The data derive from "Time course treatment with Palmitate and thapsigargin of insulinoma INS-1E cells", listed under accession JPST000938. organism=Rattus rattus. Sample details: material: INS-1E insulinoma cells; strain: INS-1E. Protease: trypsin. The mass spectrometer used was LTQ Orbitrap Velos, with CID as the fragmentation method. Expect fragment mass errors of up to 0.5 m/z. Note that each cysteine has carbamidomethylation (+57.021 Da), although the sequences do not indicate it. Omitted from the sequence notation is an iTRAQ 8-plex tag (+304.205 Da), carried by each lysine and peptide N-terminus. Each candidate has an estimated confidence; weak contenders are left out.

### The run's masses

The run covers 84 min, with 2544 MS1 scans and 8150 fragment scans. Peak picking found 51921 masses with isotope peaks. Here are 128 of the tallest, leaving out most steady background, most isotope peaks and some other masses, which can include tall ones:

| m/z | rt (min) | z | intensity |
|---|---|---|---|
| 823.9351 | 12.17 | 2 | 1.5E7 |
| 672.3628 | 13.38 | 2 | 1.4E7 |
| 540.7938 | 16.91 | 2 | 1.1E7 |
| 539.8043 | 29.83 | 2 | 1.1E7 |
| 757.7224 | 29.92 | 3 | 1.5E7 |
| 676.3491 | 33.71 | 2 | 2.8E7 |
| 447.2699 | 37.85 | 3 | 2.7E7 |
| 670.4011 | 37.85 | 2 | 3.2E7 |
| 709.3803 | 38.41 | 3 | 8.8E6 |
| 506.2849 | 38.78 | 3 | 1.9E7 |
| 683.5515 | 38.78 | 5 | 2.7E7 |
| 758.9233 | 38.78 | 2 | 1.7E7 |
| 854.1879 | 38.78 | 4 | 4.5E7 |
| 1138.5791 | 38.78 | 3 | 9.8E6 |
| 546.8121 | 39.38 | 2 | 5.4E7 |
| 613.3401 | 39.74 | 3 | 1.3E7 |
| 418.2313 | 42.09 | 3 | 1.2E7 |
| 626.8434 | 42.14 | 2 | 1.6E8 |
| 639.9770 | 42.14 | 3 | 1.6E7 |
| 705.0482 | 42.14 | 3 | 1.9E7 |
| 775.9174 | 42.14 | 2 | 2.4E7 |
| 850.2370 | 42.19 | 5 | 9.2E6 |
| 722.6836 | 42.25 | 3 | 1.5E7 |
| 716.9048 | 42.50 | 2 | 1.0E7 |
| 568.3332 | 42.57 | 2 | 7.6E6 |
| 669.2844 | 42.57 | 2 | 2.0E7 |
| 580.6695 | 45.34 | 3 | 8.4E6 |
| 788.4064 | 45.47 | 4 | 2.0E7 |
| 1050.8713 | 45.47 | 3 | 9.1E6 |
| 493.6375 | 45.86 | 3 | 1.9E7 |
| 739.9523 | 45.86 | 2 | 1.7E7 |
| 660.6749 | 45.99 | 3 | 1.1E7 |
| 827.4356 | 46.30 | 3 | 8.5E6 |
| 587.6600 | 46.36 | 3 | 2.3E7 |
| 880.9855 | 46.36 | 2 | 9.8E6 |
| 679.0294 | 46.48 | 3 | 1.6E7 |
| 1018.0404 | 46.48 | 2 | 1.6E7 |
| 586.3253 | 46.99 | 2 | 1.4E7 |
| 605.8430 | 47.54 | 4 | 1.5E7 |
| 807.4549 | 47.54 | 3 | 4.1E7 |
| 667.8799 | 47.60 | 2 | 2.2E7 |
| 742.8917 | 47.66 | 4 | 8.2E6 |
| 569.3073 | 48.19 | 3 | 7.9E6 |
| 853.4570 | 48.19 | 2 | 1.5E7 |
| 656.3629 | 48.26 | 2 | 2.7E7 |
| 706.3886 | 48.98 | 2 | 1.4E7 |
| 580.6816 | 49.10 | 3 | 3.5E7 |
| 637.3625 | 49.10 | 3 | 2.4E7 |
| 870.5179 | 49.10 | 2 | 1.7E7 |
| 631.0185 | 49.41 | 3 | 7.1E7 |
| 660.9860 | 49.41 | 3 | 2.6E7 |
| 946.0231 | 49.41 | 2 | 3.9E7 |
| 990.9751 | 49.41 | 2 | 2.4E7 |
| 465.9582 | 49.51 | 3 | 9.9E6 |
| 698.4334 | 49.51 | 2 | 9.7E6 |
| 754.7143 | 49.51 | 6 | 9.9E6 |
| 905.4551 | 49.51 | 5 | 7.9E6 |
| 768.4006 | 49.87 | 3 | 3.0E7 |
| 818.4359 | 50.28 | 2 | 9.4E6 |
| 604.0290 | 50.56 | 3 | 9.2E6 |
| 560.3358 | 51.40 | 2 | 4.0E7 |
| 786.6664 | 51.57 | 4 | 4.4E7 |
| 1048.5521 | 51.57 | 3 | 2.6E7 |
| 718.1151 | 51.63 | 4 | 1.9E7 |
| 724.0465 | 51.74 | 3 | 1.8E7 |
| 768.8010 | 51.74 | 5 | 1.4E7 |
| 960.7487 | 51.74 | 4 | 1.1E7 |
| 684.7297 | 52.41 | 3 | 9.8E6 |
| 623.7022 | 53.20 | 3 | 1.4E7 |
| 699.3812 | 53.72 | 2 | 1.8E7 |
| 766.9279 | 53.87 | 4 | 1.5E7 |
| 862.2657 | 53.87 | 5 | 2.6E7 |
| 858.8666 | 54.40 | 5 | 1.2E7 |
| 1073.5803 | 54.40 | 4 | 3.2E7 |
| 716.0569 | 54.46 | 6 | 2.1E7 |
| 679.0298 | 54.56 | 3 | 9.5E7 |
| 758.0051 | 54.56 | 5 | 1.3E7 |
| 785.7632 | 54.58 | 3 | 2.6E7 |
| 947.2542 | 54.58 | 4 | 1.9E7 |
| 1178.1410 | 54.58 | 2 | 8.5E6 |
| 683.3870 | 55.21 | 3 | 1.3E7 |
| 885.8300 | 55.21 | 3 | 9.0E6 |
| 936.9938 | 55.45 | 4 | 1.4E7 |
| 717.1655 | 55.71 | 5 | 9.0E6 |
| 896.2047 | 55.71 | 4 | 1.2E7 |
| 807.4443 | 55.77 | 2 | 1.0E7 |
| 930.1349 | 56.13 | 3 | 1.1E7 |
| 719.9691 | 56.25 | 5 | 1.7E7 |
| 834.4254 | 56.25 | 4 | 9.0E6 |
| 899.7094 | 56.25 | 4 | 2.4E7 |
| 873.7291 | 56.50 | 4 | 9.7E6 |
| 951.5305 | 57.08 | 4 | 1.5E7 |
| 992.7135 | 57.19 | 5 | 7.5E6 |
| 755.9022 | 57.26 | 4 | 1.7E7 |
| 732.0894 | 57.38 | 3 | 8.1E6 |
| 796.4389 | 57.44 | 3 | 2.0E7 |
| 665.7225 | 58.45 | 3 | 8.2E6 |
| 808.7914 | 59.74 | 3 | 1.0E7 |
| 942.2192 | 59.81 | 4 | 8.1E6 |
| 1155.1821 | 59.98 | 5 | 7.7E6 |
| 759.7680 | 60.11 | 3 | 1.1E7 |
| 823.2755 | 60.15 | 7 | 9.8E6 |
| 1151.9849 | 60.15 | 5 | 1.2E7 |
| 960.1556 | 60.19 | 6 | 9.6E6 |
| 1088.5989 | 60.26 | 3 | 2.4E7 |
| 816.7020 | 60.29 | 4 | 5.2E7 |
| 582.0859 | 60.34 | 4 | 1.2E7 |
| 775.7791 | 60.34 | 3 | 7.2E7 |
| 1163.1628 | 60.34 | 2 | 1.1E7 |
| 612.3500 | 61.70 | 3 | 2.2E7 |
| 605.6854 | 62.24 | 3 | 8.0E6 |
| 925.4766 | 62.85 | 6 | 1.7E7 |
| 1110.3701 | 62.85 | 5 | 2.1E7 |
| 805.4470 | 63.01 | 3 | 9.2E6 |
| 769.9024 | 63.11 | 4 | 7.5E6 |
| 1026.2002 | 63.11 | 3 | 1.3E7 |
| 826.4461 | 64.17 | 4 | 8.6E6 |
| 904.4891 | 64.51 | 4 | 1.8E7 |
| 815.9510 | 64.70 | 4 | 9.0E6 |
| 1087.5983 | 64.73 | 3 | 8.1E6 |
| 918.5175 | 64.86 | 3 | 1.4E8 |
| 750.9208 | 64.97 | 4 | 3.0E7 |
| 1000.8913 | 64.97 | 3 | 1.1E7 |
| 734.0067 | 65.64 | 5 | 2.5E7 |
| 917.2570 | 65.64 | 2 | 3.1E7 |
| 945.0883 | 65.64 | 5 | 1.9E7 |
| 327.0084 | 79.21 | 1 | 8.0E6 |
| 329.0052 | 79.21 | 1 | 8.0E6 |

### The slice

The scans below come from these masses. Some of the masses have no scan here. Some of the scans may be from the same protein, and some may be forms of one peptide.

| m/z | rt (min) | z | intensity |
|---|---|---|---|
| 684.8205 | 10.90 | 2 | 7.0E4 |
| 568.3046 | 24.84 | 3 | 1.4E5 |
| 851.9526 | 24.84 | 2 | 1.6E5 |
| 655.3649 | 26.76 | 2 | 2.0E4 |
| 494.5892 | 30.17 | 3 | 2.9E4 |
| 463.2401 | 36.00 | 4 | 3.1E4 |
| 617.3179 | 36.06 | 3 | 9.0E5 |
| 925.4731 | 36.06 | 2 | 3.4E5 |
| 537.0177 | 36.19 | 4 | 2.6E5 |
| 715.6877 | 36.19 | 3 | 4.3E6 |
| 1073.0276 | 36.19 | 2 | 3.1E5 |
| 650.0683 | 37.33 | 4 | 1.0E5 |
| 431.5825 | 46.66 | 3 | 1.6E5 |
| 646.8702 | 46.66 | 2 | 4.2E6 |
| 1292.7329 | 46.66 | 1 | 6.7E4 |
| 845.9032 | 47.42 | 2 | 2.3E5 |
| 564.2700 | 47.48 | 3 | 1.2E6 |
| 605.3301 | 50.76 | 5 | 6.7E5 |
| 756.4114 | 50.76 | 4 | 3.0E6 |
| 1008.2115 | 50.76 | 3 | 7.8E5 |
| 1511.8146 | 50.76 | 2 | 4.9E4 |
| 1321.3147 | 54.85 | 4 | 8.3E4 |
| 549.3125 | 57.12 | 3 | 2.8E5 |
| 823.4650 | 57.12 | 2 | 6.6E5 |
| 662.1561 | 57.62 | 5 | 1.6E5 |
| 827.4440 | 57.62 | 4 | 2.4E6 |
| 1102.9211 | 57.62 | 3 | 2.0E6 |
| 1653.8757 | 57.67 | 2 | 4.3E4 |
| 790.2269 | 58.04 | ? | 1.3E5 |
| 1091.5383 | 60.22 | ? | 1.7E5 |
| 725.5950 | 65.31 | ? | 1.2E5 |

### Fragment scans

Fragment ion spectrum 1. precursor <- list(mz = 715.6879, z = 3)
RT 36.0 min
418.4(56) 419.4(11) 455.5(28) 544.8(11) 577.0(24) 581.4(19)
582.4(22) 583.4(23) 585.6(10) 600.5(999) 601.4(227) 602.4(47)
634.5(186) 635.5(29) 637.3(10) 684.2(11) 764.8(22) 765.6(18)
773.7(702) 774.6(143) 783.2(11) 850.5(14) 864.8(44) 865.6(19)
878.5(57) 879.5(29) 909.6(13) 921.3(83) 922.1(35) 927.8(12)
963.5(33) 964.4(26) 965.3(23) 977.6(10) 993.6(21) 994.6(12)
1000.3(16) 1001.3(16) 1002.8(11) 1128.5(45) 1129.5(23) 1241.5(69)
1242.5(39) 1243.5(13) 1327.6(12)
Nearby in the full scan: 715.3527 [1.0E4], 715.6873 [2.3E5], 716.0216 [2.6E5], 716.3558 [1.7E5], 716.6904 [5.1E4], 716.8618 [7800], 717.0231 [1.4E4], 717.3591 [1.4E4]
First choice: LYGRDNEDYDPQTVR
Confidence: 90%
Alternative assignments: none found
From: ubiquitinyl hydrolase 1 (Usp9x, A0A0G2K2C7, Rattus norvegicus)
Matched peaks: y5 (600.5); y7 (878.5); y8 (993.6); y14++ (864.8); b1 (418.4); b5++ (455.5); b8++ (634.5); b10++ (773.7); y5-H2O (582.4); y5-NH3 (583.4); b1 13C (419.4); y5 13C (601.4); y7 13C (879.5); y8 13C (994.6)

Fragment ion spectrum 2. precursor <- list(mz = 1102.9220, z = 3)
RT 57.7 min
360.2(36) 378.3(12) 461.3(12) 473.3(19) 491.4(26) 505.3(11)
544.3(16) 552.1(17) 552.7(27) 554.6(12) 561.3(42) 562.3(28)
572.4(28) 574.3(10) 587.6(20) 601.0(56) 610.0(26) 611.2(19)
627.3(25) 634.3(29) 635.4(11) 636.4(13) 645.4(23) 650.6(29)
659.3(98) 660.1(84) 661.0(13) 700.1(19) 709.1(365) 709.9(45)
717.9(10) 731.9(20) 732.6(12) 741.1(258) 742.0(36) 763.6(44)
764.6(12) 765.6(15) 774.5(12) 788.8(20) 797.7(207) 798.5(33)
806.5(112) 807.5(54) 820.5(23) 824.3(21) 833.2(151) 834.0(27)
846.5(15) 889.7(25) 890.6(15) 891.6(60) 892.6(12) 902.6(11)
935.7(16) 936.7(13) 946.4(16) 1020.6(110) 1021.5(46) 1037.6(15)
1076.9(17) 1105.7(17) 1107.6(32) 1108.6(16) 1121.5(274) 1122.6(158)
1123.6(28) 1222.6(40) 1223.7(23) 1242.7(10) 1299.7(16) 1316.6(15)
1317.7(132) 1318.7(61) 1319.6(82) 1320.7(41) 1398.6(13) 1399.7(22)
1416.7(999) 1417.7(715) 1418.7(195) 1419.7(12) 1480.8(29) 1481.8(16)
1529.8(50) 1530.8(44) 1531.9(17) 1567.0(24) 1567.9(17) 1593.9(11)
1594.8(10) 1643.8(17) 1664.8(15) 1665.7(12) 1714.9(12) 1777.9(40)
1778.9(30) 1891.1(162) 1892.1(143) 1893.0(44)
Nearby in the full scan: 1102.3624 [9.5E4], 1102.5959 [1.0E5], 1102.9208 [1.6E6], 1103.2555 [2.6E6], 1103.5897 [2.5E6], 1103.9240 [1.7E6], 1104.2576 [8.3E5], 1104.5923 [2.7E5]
First choice: TVEEGAETPVYLALLPPDATEPHGQLVR
Confidence: 99%
Alternative assignments: none found
From: Carbonyl reductase [NADPH] 3 (Cbr3, B2GV72, Rattus norvegicus)
Matched peaks: y5 (572.4); y7 (806.5); y10 (1107.6); y11 (1222.6); y12 (1319.6); y13 (1416.7); y14 (1529.8); b3 (634.3); b4 (763.6); b5 (820.5); b6 (891.6); b7 (1020.6); b8 (1121.5); b10 (1317.7); b10++ (659.3); b11 (1480.8); b11++ (741.1); b12++ (797.7); b13++ (833.2); b14 (1777.9); b14++ (889.7); b15 (1891.1); b27++ (1567.0); y13-NH3 (1399.7); y13++ or y6 (709.1); b3 13C (635.4); b4 13C (764.6); y7 13C (807.5); b6 13C (892.6); b7 13C (1021.5); y10 13C (1108.6); b8 13C (1122.6); y11 13C (1223.7); b10 13C (1318.7); y12 13C (1320.7); y13 13C (1417.7); b11 13C (1481.8); y14 13C (1530.8); b14 13C (1778.9); b15 13C (1892.1)

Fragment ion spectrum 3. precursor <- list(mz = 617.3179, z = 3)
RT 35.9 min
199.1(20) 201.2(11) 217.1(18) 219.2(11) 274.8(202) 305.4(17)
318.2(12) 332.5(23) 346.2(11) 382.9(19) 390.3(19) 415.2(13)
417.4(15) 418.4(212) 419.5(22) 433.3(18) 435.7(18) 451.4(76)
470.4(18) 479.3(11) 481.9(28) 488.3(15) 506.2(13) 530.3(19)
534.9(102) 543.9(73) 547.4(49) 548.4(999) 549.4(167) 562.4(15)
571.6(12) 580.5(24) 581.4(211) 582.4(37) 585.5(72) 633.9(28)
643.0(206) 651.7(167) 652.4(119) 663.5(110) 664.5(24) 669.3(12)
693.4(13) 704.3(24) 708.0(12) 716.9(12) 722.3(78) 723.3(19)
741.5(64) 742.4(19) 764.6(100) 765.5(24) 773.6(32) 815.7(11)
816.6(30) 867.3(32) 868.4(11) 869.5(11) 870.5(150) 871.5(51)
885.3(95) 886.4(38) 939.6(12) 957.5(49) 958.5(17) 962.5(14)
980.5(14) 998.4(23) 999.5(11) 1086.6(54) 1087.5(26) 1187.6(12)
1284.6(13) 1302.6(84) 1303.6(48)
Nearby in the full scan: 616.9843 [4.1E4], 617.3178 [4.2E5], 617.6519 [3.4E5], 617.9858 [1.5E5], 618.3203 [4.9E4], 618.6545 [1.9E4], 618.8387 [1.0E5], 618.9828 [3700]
First choice: LYCESETDPK
Confidence: 99%
Alternative assignments: none found
From: Isoleucine--tRNA ligase, mitochondrial (Iars2, A0A0G2K261, Rattus norvegicus)
Matched peaks: y1 (451.4); y2 (548.4); y2++ (274.8); y3 (663.5); y3++ (332.5); y4 (764.6); b1 (418.4); b2 (581.4); b3 (741.5); b4 (870.5); b5 (957.5); b6 (1086.6); b6++ (543.9); b7 (1187.6); b8 (1302.6); b8++ (651.7); y6-H2O++ (481.9); b6-H2O++ (534.9); b7-H2O++ (585.5); b8-H2O++ (643.0); b1 13C (419.5); y2 13C (549.4); b2 13C (582.4); y3 13C (664.5); b3 13C (742.4); y4 13C (765.5); b4 13C (871.5); b5 13C (958.5); b6 13C (1087.5); b8 13C (1303.6)

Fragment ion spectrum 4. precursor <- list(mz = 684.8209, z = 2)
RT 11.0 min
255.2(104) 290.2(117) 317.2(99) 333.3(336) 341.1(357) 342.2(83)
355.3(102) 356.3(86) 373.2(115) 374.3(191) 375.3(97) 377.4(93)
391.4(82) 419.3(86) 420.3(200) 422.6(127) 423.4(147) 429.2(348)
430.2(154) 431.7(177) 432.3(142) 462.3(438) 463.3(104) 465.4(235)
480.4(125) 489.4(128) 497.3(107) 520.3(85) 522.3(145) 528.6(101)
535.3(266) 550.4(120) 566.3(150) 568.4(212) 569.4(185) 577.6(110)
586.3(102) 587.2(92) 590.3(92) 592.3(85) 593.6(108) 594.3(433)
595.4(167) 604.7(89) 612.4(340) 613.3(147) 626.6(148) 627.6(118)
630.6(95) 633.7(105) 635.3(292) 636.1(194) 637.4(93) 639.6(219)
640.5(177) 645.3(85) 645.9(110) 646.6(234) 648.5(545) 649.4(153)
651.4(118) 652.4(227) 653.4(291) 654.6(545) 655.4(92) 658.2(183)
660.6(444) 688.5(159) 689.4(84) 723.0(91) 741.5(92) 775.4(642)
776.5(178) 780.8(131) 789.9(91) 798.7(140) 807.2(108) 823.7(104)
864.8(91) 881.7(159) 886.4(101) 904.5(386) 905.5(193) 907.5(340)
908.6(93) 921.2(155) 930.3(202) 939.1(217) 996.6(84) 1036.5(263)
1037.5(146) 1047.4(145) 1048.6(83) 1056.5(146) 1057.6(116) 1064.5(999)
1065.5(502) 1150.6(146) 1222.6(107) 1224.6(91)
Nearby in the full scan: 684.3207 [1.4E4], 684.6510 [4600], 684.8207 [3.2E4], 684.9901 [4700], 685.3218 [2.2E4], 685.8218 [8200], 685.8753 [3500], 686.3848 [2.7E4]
First choice: CESPEEGTR
Confidence: 95%
Alternative assignments: none found
From: Cullin-associated NEDD8-dissociated protein 2 (Cand2, Q9R0L4, Rattus norvegicus)
Matched peaks: y3 (333.3); y4 (462.3); y6 (688.5); y7 (775.4); y8 (904.5); b1 (465.4); b2 (594.3); b5 (907.5); b6 (1036.5); a2 (566.3); a3 (653.4); y4 13C (463.3); b2 13C (595.4); y6 13C (689.4); y7 13C (776.5); y8 13C (905.5); b5 13C (908.6); b6 13C (1037.5)

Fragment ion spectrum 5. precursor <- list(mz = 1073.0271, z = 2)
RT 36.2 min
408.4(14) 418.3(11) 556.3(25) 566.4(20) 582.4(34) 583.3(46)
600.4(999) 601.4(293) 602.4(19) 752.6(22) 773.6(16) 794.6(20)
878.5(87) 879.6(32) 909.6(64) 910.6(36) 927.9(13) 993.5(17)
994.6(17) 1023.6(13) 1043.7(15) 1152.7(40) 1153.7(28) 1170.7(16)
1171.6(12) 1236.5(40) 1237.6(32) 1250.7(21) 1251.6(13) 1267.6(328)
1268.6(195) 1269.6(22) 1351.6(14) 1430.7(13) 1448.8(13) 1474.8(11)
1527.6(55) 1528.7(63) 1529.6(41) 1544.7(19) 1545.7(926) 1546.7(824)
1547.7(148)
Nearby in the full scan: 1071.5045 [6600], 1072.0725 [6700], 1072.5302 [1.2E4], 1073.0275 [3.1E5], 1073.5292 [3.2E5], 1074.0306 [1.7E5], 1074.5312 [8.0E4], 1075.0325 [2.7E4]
The same neutral mass as scan 1, in a different charge state and at about the same time. Recurring here: scan 1's b1, y5 and y7.
First choice: LYGRDNEDYDPQTVR
Confidence: 99%
Alternative assignments: none found
From: ubiquitinyl hydrolase 1 (Usp9x, A0A0G2K2C7, Rattus norvegicus)
Matched peaks: y5 (600.4); y7 (878.5); y10 (1236.5); b1 (418.3); b4 (794.6); b5 (909.6); b6 (1023.6); b7 (1152.7); b8 (1267.6); b9 (1430.7); b10 (1545.7); y5-H2O (582.4); y5-NH3 (583.3); b8-NH3 (1250.7); b10-H2O (1527.6); b10-NH3 (1528.7); y5 13C (601.4); y7 13C (879.6); b5 13C (910.6); b7 13C (1153.7); y10 13C (1237.6); b8-NH3 13C (1251.6); b8 13C (1268.6); b10-NH3 13C (1529.6); b10 13C (1546.7)

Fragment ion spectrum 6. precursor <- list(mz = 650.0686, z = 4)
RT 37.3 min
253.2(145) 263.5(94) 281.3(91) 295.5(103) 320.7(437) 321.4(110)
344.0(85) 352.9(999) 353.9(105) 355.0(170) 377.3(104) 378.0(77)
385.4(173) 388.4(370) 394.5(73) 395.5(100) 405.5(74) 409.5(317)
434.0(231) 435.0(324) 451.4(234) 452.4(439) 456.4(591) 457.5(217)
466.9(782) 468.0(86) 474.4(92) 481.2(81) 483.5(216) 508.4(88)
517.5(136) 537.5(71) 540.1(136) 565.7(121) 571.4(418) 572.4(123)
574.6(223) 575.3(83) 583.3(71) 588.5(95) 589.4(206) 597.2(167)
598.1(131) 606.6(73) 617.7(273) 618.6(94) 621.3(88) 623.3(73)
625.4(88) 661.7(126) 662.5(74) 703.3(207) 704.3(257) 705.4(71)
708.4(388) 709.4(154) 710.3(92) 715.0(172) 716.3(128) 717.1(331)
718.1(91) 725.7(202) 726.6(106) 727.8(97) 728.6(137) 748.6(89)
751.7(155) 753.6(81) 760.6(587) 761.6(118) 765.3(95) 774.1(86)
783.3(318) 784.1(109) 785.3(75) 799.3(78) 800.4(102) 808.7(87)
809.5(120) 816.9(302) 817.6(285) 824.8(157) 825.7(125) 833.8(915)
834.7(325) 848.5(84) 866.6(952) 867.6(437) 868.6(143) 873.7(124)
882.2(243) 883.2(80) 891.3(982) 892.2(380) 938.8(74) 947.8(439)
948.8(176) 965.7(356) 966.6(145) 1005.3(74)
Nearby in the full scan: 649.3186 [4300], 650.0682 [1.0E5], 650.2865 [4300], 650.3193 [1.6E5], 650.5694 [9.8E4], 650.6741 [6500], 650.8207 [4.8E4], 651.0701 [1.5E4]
First choice: M[Oxidation]HDLN[Deamidated]TDQENLVGTHDAPIR
Confidence: 75%
Alternative assignments: MH[Oxidation]DLN[Deamidated]TDQENLVGTHDAPIR (prob. 10%); M[Oxidation]HDLNTDQEN[Deamidated]LVGTHDAPIR (prob. 10%)
From: BUB3 mitotic checkpoint protein (Bub3, A0A8I5ZYB5, Rattus norvegicus)
Matched peaks, taking the likeliest candidate: y3 (385.4); y4 (456.4); y5 (571.4); y6 (708.4); y7 (809.5); y7++ (405.5); y8 (866.6); y9 (965.7); y10++ (540.1); y11++ (597.2); y12++ (661.7); y13++ (725.7); y14++ (783.3); y15++ (833.8); y16++ (891.3); y17++ (947.8); b1 (452.4); b2 (589.4); b2++ (295.5); b3++ (352.9); b4++ (409.5); b5++ (466.9); b6++ (517.5); b10++ (760.6); b11++ (816.9); y17-H2O++ (938.8); y4 13C (457.5); y5 13C (572.4); y6 13C (709.4); y8 13C (867.6); y9 13C (966.6)

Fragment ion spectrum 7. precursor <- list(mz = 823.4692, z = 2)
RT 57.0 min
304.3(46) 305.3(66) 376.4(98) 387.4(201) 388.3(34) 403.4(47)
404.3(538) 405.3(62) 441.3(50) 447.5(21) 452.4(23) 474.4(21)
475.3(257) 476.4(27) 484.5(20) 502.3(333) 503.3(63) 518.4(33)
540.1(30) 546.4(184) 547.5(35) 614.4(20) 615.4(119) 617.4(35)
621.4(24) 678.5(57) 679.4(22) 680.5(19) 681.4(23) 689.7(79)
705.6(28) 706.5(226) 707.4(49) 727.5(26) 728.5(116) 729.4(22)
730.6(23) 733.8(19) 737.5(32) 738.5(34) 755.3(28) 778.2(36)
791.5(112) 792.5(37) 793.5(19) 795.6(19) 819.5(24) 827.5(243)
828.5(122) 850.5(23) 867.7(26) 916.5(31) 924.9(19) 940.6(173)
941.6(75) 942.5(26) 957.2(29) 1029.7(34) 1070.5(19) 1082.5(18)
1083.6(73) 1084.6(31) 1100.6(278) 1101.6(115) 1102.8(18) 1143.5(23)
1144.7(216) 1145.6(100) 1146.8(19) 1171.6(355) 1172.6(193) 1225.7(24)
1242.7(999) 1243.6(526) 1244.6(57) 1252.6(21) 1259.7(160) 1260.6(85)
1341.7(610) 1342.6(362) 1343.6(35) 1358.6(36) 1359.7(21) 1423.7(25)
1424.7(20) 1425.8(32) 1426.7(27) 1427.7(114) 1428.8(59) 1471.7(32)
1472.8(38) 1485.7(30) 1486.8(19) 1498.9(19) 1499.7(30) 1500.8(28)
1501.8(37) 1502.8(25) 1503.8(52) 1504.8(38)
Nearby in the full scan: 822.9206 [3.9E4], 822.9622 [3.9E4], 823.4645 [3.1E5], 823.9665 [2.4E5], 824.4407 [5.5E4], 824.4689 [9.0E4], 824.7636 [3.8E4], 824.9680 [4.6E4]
First choice: VAACLPIDDVLR
Confidence: 90%
Alternative assignments: none found
From: Protein cereblon (Crbn, Q56AP7, Rattus norvegicus)
Matched peaks: y3 (387.4); y4 (502.3); y5 (617.4); y6 (730.6); y7 (827.5); y8 (940.6); y9 (1100.6); y10 (1171.6); y11 (1242.7); b1 (404.3); b2 (475.3); b3 (546.4); b4 (706.5); b5 (819.5); b6 (916.5); b7 (1029.7); b8 (1144.7); b9 (1259.7); y9-NH3 (1083.6); y11-NH3 (1225.7); a1 (376.4); a3 (518.4); a4 (678.5); a5 (791.5); y3 13C (388.3); b1 13C (405.3); b2 13C (476.4); y4 13C (503.3); b3 13C (547.5); b4 13C (707.4); y7 13C (828.5); y8 13C (941.6); y9-NH3 13C (1084.6); y9 13C (1101.6); b8 13C (1145.6); y10 13C (1172.6); y11 13C (1243.6); b9 13C (1260.6)

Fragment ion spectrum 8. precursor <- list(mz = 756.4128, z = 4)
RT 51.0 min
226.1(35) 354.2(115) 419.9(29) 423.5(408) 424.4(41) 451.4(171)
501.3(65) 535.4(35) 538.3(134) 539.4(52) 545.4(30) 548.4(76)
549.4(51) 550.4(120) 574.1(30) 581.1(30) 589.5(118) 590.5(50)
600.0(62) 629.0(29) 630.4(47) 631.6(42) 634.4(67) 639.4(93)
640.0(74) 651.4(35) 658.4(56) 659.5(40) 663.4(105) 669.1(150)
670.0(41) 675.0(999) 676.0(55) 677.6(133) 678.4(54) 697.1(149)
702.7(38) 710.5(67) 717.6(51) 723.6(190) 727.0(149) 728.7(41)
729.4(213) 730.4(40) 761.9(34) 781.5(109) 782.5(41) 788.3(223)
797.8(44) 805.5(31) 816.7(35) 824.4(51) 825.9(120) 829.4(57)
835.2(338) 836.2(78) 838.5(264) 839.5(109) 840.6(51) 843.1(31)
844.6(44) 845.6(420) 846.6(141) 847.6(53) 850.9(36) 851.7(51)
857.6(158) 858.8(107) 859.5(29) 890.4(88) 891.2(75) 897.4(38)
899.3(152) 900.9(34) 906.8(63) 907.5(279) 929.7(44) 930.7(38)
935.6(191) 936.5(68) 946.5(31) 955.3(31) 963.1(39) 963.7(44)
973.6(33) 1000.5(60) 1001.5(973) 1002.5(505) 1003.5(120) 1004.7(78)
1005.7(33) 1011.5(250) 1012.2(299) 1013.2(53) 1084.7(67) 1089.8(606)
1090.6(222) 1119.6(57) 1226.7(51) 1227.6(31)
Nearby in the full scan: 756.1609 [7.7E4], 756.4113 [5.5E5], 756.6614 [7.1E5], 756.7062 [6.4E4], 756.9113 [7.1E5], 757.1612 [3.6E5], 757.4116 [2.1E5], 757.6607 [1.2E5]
First choice: DDVFGYPQQFEDKPPLSK
Confidence: 99%
Alternative assignments: none found
From: ubiquitinyl hydrolase 1 (Usp9x, A0A0G2K2C7, Rattus norvegicus)
Matched peaks: y1 (451.4); y2 (538.3); y3 (651.4); y5 (845.6); y5++ (423.5); y6++ (639.4); y7++ (697.1); y9++ (835.2); y10++ (899.3); y11++ (963.1); y12++ (1011.5); y12+++ (675.0); y13+++ (729.4); b2 (535.4); b4 (781.5); b5 (838.5); b6 (1001.5); b8 (1226.7); b13++ (1089.8); y2 13C (539.4); b4 13C (782.5); b5 13C (839.5); y5 13C (846.6); b6 13C (1002.5); b8 13C (1227.6)

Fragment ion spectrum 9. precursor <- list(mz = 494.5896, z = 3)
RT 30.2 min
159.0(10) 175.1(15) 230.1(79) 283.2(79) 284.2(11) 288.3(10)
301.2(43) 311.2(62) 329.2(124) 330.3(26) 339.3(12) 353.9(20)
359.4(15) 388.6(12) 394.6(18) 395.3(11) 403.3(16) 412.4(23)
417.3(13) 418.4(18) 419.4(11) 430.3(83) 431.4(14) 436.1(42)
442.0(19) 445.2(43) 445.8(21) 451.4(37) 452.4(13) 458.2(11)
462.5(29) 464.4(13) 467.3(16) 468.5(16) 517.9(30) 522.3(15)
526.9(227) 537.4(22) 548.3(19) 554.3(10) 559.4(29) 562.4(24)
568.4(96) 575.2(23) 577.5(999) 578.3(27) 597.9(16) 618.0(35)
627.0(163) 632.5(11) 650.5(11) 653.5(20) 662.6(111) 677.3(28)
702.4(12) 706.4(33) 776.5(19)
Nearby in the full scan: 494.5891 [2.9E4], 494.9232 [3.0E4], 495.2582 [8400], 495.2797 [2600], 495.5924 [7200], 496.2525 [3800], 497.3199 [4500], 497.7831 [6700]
First choice: NEEVM[Oxidation]EAALR
Confidence: 90%
Alternative assignments: none found
From: Diacylglycerol kinase theta (Dgkq, D3ZEY4, Rattus norvegicus)
Matched peaks: y4 (430.3); y5 (559.4); y6 (706.4); y6++ (353.9); b3 (677.3); b5++ (462.5); b6++ (526.9); b7++ (562.4); b6-H2O++ (517.9); y4 13C (431.4)

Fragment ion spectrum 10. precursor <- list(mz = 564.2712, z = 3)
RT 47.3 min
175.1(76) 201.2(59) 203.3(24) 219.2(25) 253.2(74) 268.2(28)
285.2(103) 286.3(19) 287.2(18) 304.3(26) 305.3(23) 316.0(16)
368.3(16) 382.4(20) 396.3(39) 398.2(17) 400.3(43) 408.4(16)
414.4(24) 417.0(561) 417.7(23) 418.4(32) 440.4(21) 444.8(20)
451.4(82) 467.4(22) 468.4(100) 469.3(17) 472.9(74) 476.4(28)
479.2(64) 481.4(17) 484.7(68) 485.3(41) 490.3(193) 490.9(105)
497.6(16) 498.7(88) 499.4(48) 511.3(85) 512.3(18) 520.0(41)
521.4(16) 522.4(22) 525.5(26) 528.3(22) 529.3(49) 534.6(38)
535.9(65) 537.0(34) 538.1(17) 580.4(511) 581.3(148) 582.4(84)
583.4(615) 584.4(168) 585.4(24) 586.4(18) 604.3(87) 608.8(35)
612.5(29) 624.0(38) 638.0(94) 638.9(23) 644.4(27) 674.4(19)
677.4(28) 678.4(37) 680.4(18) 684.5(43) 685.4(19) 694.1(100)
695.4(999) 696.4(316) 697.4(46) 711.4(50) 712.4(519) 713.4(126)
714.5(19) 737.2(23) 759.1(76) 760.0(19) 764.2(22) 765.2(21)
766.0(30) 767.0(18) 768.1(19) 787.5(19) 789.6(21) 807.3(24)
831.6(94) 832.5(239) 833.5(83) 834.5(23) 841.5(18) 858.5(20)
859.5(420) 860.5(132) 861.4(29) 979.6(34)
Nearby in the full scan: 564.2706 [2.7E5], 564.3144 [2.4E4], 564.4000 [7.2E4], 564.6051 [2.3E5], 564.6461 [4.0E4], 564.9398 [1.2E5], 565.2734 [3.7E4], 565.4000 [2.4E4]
First choice: YDEFHDYLER
Confidence: 99%
Alternative assignments: none found
From: Ubiquitin carboxyl-terminal hydrolase 47 (Usp47, A0A8I6A571, Rattus norvegicus)
Matched peaks: y1 (175.1); y2 (304.3); y4 (580.4); y5 (695.4); y6 (832.5); y6++ (417.0); y7 (979.6); y9++ (612.5); b1 (468.4); b2 (583.4); b3 (712.4); b4 (859.5); b5++ (498.7); b7++ (638.0); y3-NH3 (400.3); a1 (440.4); a3 (684.5); a4 (831.6); b1 13C (469.3); y4 13C (581.3); b2 13C (584.4); y5 13C (696.4); b3 13C (713.4); y6 13C (833.5); b4 13C (860.5)

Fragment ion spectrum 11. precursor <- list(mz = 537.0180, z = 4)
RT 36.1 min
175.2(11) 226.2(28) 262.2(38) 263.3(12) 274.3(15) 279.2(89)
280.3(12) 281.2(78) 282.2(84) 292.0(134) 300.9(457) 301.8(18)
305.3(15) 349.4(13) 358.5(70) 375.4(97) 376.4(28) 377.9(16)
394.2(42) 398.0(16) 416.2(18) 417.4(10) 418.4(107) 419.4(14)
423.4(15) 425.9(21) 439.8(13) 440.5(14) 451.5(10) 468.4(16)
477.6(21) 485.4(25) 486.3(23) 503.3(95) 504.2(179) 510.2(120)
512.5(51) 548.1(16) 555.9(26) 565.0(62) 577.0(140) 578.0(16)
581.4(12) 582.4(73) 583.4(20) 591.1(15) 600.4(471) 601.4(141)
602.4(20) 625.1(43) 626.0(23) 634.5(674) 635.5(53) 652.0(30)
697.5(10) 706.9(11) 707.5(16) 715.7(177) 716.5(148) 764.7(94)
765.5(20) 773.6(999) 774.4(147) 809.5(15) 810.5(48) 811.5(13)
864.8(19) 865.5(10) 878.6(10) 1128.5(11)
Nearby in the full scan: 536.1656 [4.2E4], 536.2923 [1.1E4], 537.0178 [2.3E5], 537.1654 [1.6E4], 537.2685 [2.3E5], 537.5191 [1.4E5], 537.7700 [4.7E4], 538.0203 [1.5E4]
The same neutral mass as scan 1, at another charge and at about the same time. The peaks in common include scan 1's b1, b8++, b10++, y5 and y7.
First choice: LYGRDNEDYDPQTVR
Confidence: 99%
Alternative assignments: none found
From: ubiquitinyl hydrolase 1 (Usp9x, A0A0G2K2C7, Rattus norvegicus)
Matched peaks: y3 (375.4); y4 (503.3); y5 (600.4); y5++ (300.9); y7 (878.6); b1 (418.4); b6++ (512.5); b8++ (634.5); b9++ (715.7); b10++ (773.6); y4-H2O (485.4); y5-H2O (582.4); b10-H2O++ (764.7); b7++ or y14+++ (577.0); y3 13C (376.4); b1 13C (419.4); y5 13C (601.4)

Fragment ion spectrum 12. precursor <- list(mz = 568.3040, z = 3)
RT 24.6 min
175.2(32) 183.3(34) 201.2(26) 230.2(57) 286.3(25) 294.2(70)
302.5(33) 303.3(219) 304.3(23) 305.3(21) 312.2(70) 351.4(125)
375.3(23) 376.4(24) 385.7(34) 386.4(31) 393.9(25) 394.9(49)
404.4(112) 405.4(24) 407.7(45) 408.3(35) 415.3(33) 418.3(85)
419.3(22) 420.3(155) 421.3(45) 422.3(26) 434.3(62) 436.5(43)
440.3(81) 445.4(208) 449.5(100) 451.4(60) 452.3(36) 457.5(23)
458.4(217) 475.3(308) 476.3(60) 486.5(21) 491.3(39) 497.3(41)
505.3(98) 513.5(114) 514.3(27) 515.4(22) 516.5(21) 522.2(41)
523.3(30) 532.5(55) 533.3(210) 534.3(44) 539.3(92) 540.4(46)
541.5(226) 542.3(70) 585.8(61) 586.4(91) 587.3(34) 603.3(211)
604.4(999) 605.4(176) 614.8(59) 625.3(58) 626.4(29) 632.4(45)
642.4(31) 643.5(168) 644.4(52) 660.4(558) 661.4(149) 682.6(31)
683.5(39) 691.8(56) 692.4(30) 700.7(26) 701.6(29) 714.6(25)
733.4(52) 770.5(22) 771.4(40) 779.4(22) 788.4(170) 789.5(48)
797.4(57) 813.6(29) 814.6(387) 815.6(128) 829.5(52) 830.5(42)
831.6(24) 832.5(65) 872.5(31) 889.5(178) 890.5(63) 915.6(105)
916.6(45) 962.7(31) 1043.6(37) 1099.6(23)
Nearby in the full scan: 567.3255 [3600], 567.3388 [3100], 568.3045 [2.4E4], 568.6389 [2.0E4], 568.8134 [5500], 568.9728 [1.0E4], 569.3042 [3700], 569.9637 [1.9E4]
First choice: EVAPITQGQGDQR
Confidence: 99%
Alternative assignments: none found
From: Plexin-A1 (Plxna1, A0A8I6AGW9, Rattus norvegicus)
Matched peaks: y1 (175.2); y2 (303.3); y3 (418.3); y4 (475.3); y5 (603.3); y6 (660.4); y7 (788.4); y8 (889.5); y8++ (445.4); y10 (1099.6); b1 (434.3); b2 (533.3); b3 (604.4); b4++ (351.4); b5 (814.6); b6 (915.6); b6++ (458.4); b7 (1043.6); b10++ (643.5); y10-H2O++ (541.5); b4-H2O (683.5); b6-H2O++ (449.5); b7-H2O++ (513.5); a2 (505.3); y3 13C (419.3); y4 13C (476.3); b2 13C (534.3); b3 13C (605.4); y6 13C (661.4); y7 13C (789.5); b5 13C (815.6); y8 13C (890.5); b6 13C (916.6)

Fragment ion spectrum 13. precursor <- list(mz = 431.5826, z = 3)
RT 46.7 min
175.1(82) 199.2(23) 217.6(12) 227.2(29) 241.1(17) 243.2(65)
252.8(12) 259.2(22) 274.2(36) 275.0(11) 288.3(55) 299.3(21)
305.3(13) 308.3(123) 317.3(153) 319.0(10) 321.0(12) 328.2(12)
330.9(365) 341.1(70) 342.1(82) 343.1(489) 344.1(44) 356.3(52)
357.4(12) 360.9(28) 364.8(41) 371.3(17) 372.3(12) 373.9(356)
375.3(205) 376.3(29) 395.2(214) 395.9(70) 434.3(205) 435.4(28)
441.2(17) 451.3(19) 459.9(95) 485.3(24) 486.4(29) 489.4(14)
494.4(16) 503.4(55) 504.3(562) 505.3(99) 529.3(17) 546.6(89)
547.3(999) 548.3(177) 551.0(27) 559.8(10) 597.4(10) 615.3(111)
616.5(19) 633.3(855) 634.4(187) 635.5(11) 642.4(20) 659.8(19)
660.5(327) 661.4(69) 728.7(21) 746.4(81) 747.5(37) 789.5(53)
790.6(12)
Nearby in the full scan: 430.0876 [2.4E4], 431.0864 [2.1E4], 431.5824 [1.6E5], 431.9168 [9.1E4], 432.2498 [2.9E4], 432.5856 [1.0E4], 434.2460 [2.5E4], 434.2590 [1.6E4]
First choice: EILEESLR
Confidence: 99%
Alternative assignments: none found
From: Programmed cell death 6-interacting protein (Pdcd6ip, Q9QZA2, Rattus norvegicus)
Matched peaks: y1 (175.1); y2 (288.3); y3 (375.3); y4 (504.3); y5 (633.3); y5++ (317.3); y6 (746.4); y6++ (373.9); b1 (434.3); b2 (547.3); b3 (660.5); b3++ (330.9); b4 (789.5); b4++ (395.2); b5++ (459.9); b6++ (503.4); y5-H2O (615.3); y5-H2O++ (308.3); b7-H2O++ (551.0); y3 13C (376.3); b1 13C (435.4); y4 13C (505.3); b2 13C (548.3); y5-H2O 13C (616.5); y5 13C (634.4); b3 13C (661.4); y6 13C (747.5); b4 13C (790.6)

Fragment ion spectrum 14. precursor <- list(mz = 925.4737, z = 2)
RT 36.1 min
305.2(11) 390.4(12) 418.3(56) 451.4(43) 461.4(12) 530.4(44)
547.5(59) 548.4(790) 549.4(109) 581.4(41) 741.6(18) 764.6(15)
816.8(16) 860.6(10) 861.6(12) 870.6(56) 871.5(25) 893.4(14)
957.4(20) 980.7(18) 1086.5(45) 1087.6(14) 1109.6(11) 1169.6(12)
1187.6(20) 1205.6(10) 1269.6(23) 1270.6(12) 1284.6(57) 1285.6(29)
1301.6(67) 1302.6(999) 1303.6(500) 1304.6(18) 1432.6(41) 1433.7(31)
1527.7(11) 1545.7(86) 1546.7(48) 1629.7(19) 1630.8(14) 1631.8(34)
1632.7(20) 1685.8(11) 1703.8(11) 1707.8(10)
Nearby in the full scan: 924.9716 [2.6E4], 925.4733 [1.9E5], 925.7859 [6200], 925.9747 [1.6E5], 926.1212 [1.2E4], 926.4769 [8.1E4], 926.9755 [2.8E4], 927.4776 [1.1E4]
Same neutral mass as scan 3, at another charge and at about the same time. The peaks in common include that scan's b1, b2, b4, b6, b8, y1 and y2.
First choice: LYCESETDPK
Confidence: 99%
Alternative assignments: none found
From: Isoleucine--tRNA ligase, mitochondrial (Iars2, A0A0G2K261, Rattus norvegicus)
Matched peaks: y1 (451.4); y2 (548.4); y8 (1269.6); y9 (1432.6); b1 (418.3); b2 (581.4); b4 (870.6); b6 (1086.5); b8 (1302.6); y2-H2O (530.4); b7-H2O (1169.6); b8-H2O (1284.6); y2 13C (549.4); b4 13C (871.5); b6 13C (1087.6); y8 13C (1270.6); b8-H2O 13C (1285.6); b8 13C (1303.6); y9 13C (1433.7)

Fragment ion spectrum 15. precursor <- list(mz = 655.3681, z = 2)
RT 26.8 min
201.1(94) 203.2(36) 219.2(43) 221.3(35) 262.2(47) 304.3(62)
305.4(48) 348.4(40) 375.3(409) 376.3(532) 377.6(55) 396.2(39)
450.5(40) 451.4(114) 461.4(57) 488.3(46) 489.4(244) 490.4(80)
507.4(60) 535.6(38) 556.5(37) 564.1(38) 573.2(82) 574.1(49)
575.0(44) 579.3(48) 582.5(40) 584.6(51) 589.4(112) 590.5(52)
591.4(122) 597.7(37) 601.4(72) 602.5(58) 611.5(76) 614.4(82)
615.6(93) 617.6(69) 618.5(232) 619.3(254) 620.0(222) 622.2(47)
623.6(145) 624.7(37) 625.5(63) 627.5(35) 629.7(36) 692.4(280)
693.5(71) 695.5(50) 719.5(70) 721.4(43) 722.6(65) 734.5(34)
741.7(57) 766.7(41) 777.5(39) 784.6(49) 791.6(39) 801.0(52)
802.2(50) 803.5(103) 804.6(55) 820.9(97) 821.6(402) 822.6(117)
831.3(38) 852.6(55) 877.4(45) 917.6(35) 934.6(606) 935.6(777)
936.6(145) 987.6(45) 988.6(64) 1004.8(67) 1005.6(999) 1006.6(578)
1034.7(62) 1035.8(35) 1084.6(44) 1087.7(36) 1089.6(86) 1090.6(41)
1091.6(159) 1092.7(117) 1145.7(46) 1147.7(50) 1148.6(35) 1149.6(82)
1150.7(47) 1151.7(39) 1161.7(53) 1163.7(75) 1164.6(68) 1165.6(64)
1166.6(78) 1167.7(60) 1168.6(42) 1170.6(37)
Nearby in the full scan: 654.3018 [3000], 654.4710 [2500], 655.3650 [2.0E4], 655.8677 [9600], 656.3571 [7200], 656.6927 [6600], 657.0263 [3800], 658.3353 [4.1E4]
First choice: AIETTDVTR
Confidence: 99%
Alternative assignments: none found
From: Ubiquitin carboxyl-terminal hydrolase 47 (Usp47, A0A8I6A571, Rattus norvegicus)
Matched peaks: y3 (375.3); y5 (591.4); y6 (692.4); y7 (821.6); y8 (934.6); b1 (376.3); b2 (489.4); b3 (618.5); b4 (719.5); b6 (935.6); b7 (1034.7); y7-H2O (803.5); a1 (348.4); a2 (461.4); y6 13C (693.5); y7-H2O 13C (804.6); y7 13C (822.6); b6 13C (936.6); b7 13C (1035.8)

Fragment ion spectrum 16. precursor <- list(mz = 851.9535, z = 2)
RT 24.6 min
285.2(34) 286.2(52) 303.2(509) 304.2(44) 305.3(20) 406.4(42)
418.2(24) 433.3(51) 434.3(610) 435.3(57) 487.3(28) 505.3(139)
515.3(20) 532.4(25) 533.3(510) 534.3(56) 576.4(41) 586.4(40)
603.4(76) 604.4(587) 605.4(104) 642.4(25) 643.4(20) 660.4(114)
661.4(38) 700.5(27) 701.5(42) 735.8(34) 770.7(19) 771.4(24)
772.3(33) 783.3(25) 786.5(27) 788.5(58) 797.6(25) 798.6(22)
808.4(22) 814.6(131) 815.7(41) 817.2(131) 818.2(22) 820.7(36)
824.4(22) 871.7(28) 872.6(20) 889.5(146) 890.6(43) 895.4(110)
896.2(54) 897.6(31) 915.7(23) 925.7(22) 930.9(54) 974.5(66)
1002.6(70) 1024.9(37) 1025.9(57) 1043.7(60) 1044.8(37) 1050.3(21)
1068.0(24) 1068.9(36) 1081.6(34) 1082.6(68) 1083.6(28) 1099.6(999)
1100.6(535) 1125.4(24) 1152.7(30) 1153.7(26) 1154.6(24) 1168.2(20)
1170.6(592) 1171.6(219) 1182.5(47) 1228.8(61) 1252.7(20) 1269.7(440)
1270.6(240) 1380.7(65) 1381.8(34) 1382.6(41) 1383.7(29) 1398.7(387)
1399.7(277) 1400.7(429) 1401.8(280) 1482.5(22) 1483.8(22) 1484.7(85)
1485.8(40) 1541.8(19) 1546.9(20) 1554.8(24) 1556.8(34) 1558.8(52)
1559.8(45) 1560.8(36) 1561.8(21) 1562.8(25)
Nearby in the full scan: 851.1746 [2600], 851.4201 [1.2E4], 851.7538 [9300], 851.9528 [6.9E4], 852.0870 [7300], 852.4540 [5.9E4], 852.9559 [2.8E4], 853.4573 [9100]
Same neutral mass as scan 12, in a different charge state and at about the same time. Shared peaks include scan 12's b7, y2, y3, y5, y6, y7, y8 and y10.
First choice: EVAPITQGQGDQR
Confidence: 99%
Alternative assignments: none found
From: Plexin-A1 (Plxna1, A0A8I6AGW9, Rattus norvegicus)
Matched peaks: y2 (303.2); y3 (418.2); y5 (603.4); y6 (660.4); y7 (788.5); y8 (889.5); y9 (1002.6); y10 (1099.6); y11 (1170.6); y12 (1269.7); b1 (434.3); b2 (533.3); b3 (604.4); b4 (701.5); b5 (814.6); b6 (915.7); b7 (1043.7); b9 (1228.8); b11 (1400.7); y2-H2O (285.2); y2-NH3 (286.2); y6-H2O (642.4); y7-NH3 (771.4); y10-H2O (1081.6); y12-NH3 (1252.7); b2-H2O (515.3); b6-H2O (897.6); a1 (406.4); a2 (505.3); a3 (576.4); a5 (786.5); b1 13C (435.3); b2 13C (534.3); b3 13C (605.4); y6 13C (661.4); b5 13C (815.7); y8 13C (890.6); b7 13C (1044.8); y11 13C (1171.6); y12 13C (1270.6); b11 13C (1401.8)

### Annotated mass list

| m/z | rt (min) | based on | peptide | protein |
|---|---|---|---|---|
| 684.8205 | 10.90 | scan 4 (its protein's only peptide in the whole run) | CESPEEGTR | Cand2 (rests on one peptide) |
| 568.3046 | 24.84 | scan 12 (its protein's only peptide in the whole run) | EVAPITQGQGDQR | Plxna1 (rests on one peptide) |
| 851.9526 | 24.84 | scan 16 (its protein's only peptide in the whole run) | EVAPITQGQGDQR | Plxna1 (rests on one peptide) |
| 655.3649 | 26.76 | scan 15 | AIETTDVTR | Usp47 |
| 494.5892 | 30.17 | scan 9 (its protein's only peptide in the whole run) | NEEVM[Oxidation]EAALR | Dgkq (rests on one peptide) |
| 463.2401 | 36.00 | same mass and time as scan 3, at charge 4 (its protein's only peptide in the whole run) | LYCESETDPK | Iars2 (rests on one peptide) |
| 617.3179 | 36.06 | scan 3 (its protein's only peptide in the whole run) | LYCESETDPK | Iars2 (rests on one peptide) |
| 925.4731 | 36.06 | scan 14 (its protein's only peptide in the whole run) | LYCESETDPK | Iars2 (rests on one peptide) |
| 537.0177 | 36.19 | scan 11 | LYGRDNEDYDPQTVR | Usp9x |
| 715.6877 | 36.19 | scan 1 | LYGRDNEDYDPQTVR | Usp9x |
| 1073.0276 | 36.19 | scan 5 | LYGRDNEDYDPQTVR | Usp9x |
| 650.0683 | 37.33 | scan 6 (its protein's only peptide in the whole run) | M[Oxidation]HDLN[Deamidated]TDQENLVGTHDAPIR (site uncertain) | Bub3 (rests on one peptide) |
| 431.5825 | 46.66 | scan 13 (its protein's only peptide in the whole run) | EILEESLR | Pdcd6ip (rests on one peptide) |
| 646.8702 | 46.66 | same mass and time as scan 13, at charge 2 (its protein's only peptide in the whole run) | EILEESLR | Pdcd6ip (rests on one peptide) |
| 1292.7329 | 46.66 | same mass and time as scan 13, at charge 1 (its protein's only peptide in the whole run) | EILEESLR | Pdcd6ip (rests on one peptide) |
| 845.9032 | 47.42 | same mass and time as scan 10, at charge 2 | YDEFHDYLER | Usp47 |
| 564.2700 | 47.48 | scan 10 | YDEFHDYLER | Usp47 |
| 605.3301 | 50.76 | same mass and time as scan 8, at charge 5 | DDVFGYPQQFEDKPPLSK | Usp9x |
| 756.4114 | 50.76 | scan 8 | DDVFGYPQQFEDKPPLSK | Usp9x |
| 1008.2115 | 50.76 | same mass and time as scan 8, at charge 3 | DDVFGYPQQFEDKPPLSK | Usp9x |
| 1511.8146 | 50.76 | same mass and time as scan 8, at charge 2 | DDVFGYPQQFEDKPPLSK | Usp9x |
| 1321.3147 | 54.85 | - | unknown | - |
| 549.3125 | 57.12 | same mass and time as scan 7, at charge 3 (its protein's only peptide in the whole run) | VAACLPIDDVLR | Crbn (rests on one peptide) |
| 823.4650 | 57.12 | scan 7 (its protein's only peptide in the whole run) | VAACLPIDDVLR | Crbn (rests on one peptide) |
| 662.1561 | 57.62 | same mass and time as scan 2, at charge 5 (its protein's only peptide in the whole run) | TVEEGAETPVYLALLPPDATEPHGQLVR | Cbr3 (rests on one peptide) |
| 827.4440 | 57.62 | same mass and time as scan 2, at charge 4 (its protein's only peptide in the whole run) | TVEEGAETPVYLALLPPDATEPHGQLVR | Cbr3 (rests on one peptide) |
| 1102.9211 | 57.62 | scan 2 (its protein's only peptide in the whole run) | TVEEGAETPVYLALLPPDATEPHGQLVR | Cbr3 (rests on one peptide) |
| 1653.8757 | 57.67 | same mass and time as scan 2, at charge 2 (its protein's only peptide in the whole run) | TVEEGAETPVYLALLPPDATEPHGQLVR | Cbr3 (rests on one peptide) |
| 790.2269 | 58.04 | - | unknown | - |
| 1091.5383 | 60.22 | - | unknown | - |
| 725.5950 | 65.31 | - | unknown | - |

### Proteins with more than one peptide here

- Scans 1, 5, 8 and 11: 2 peptides of ubiquitinyl hydrolase 1 (Usp9x, A0A0G2K2C7, Rattus norvegicus). These scans cover residues 634-648 and 1620-1637 of its 2559 residues.
- Scans 10 and 15: 2 peptides of Ubiquitin carboxyl-terminal hydrolase 47 (Usp47, A0A8I6A571, Rattus norvegicus). These scans cover residues 250-258 and 681-690 of its 1395 residues.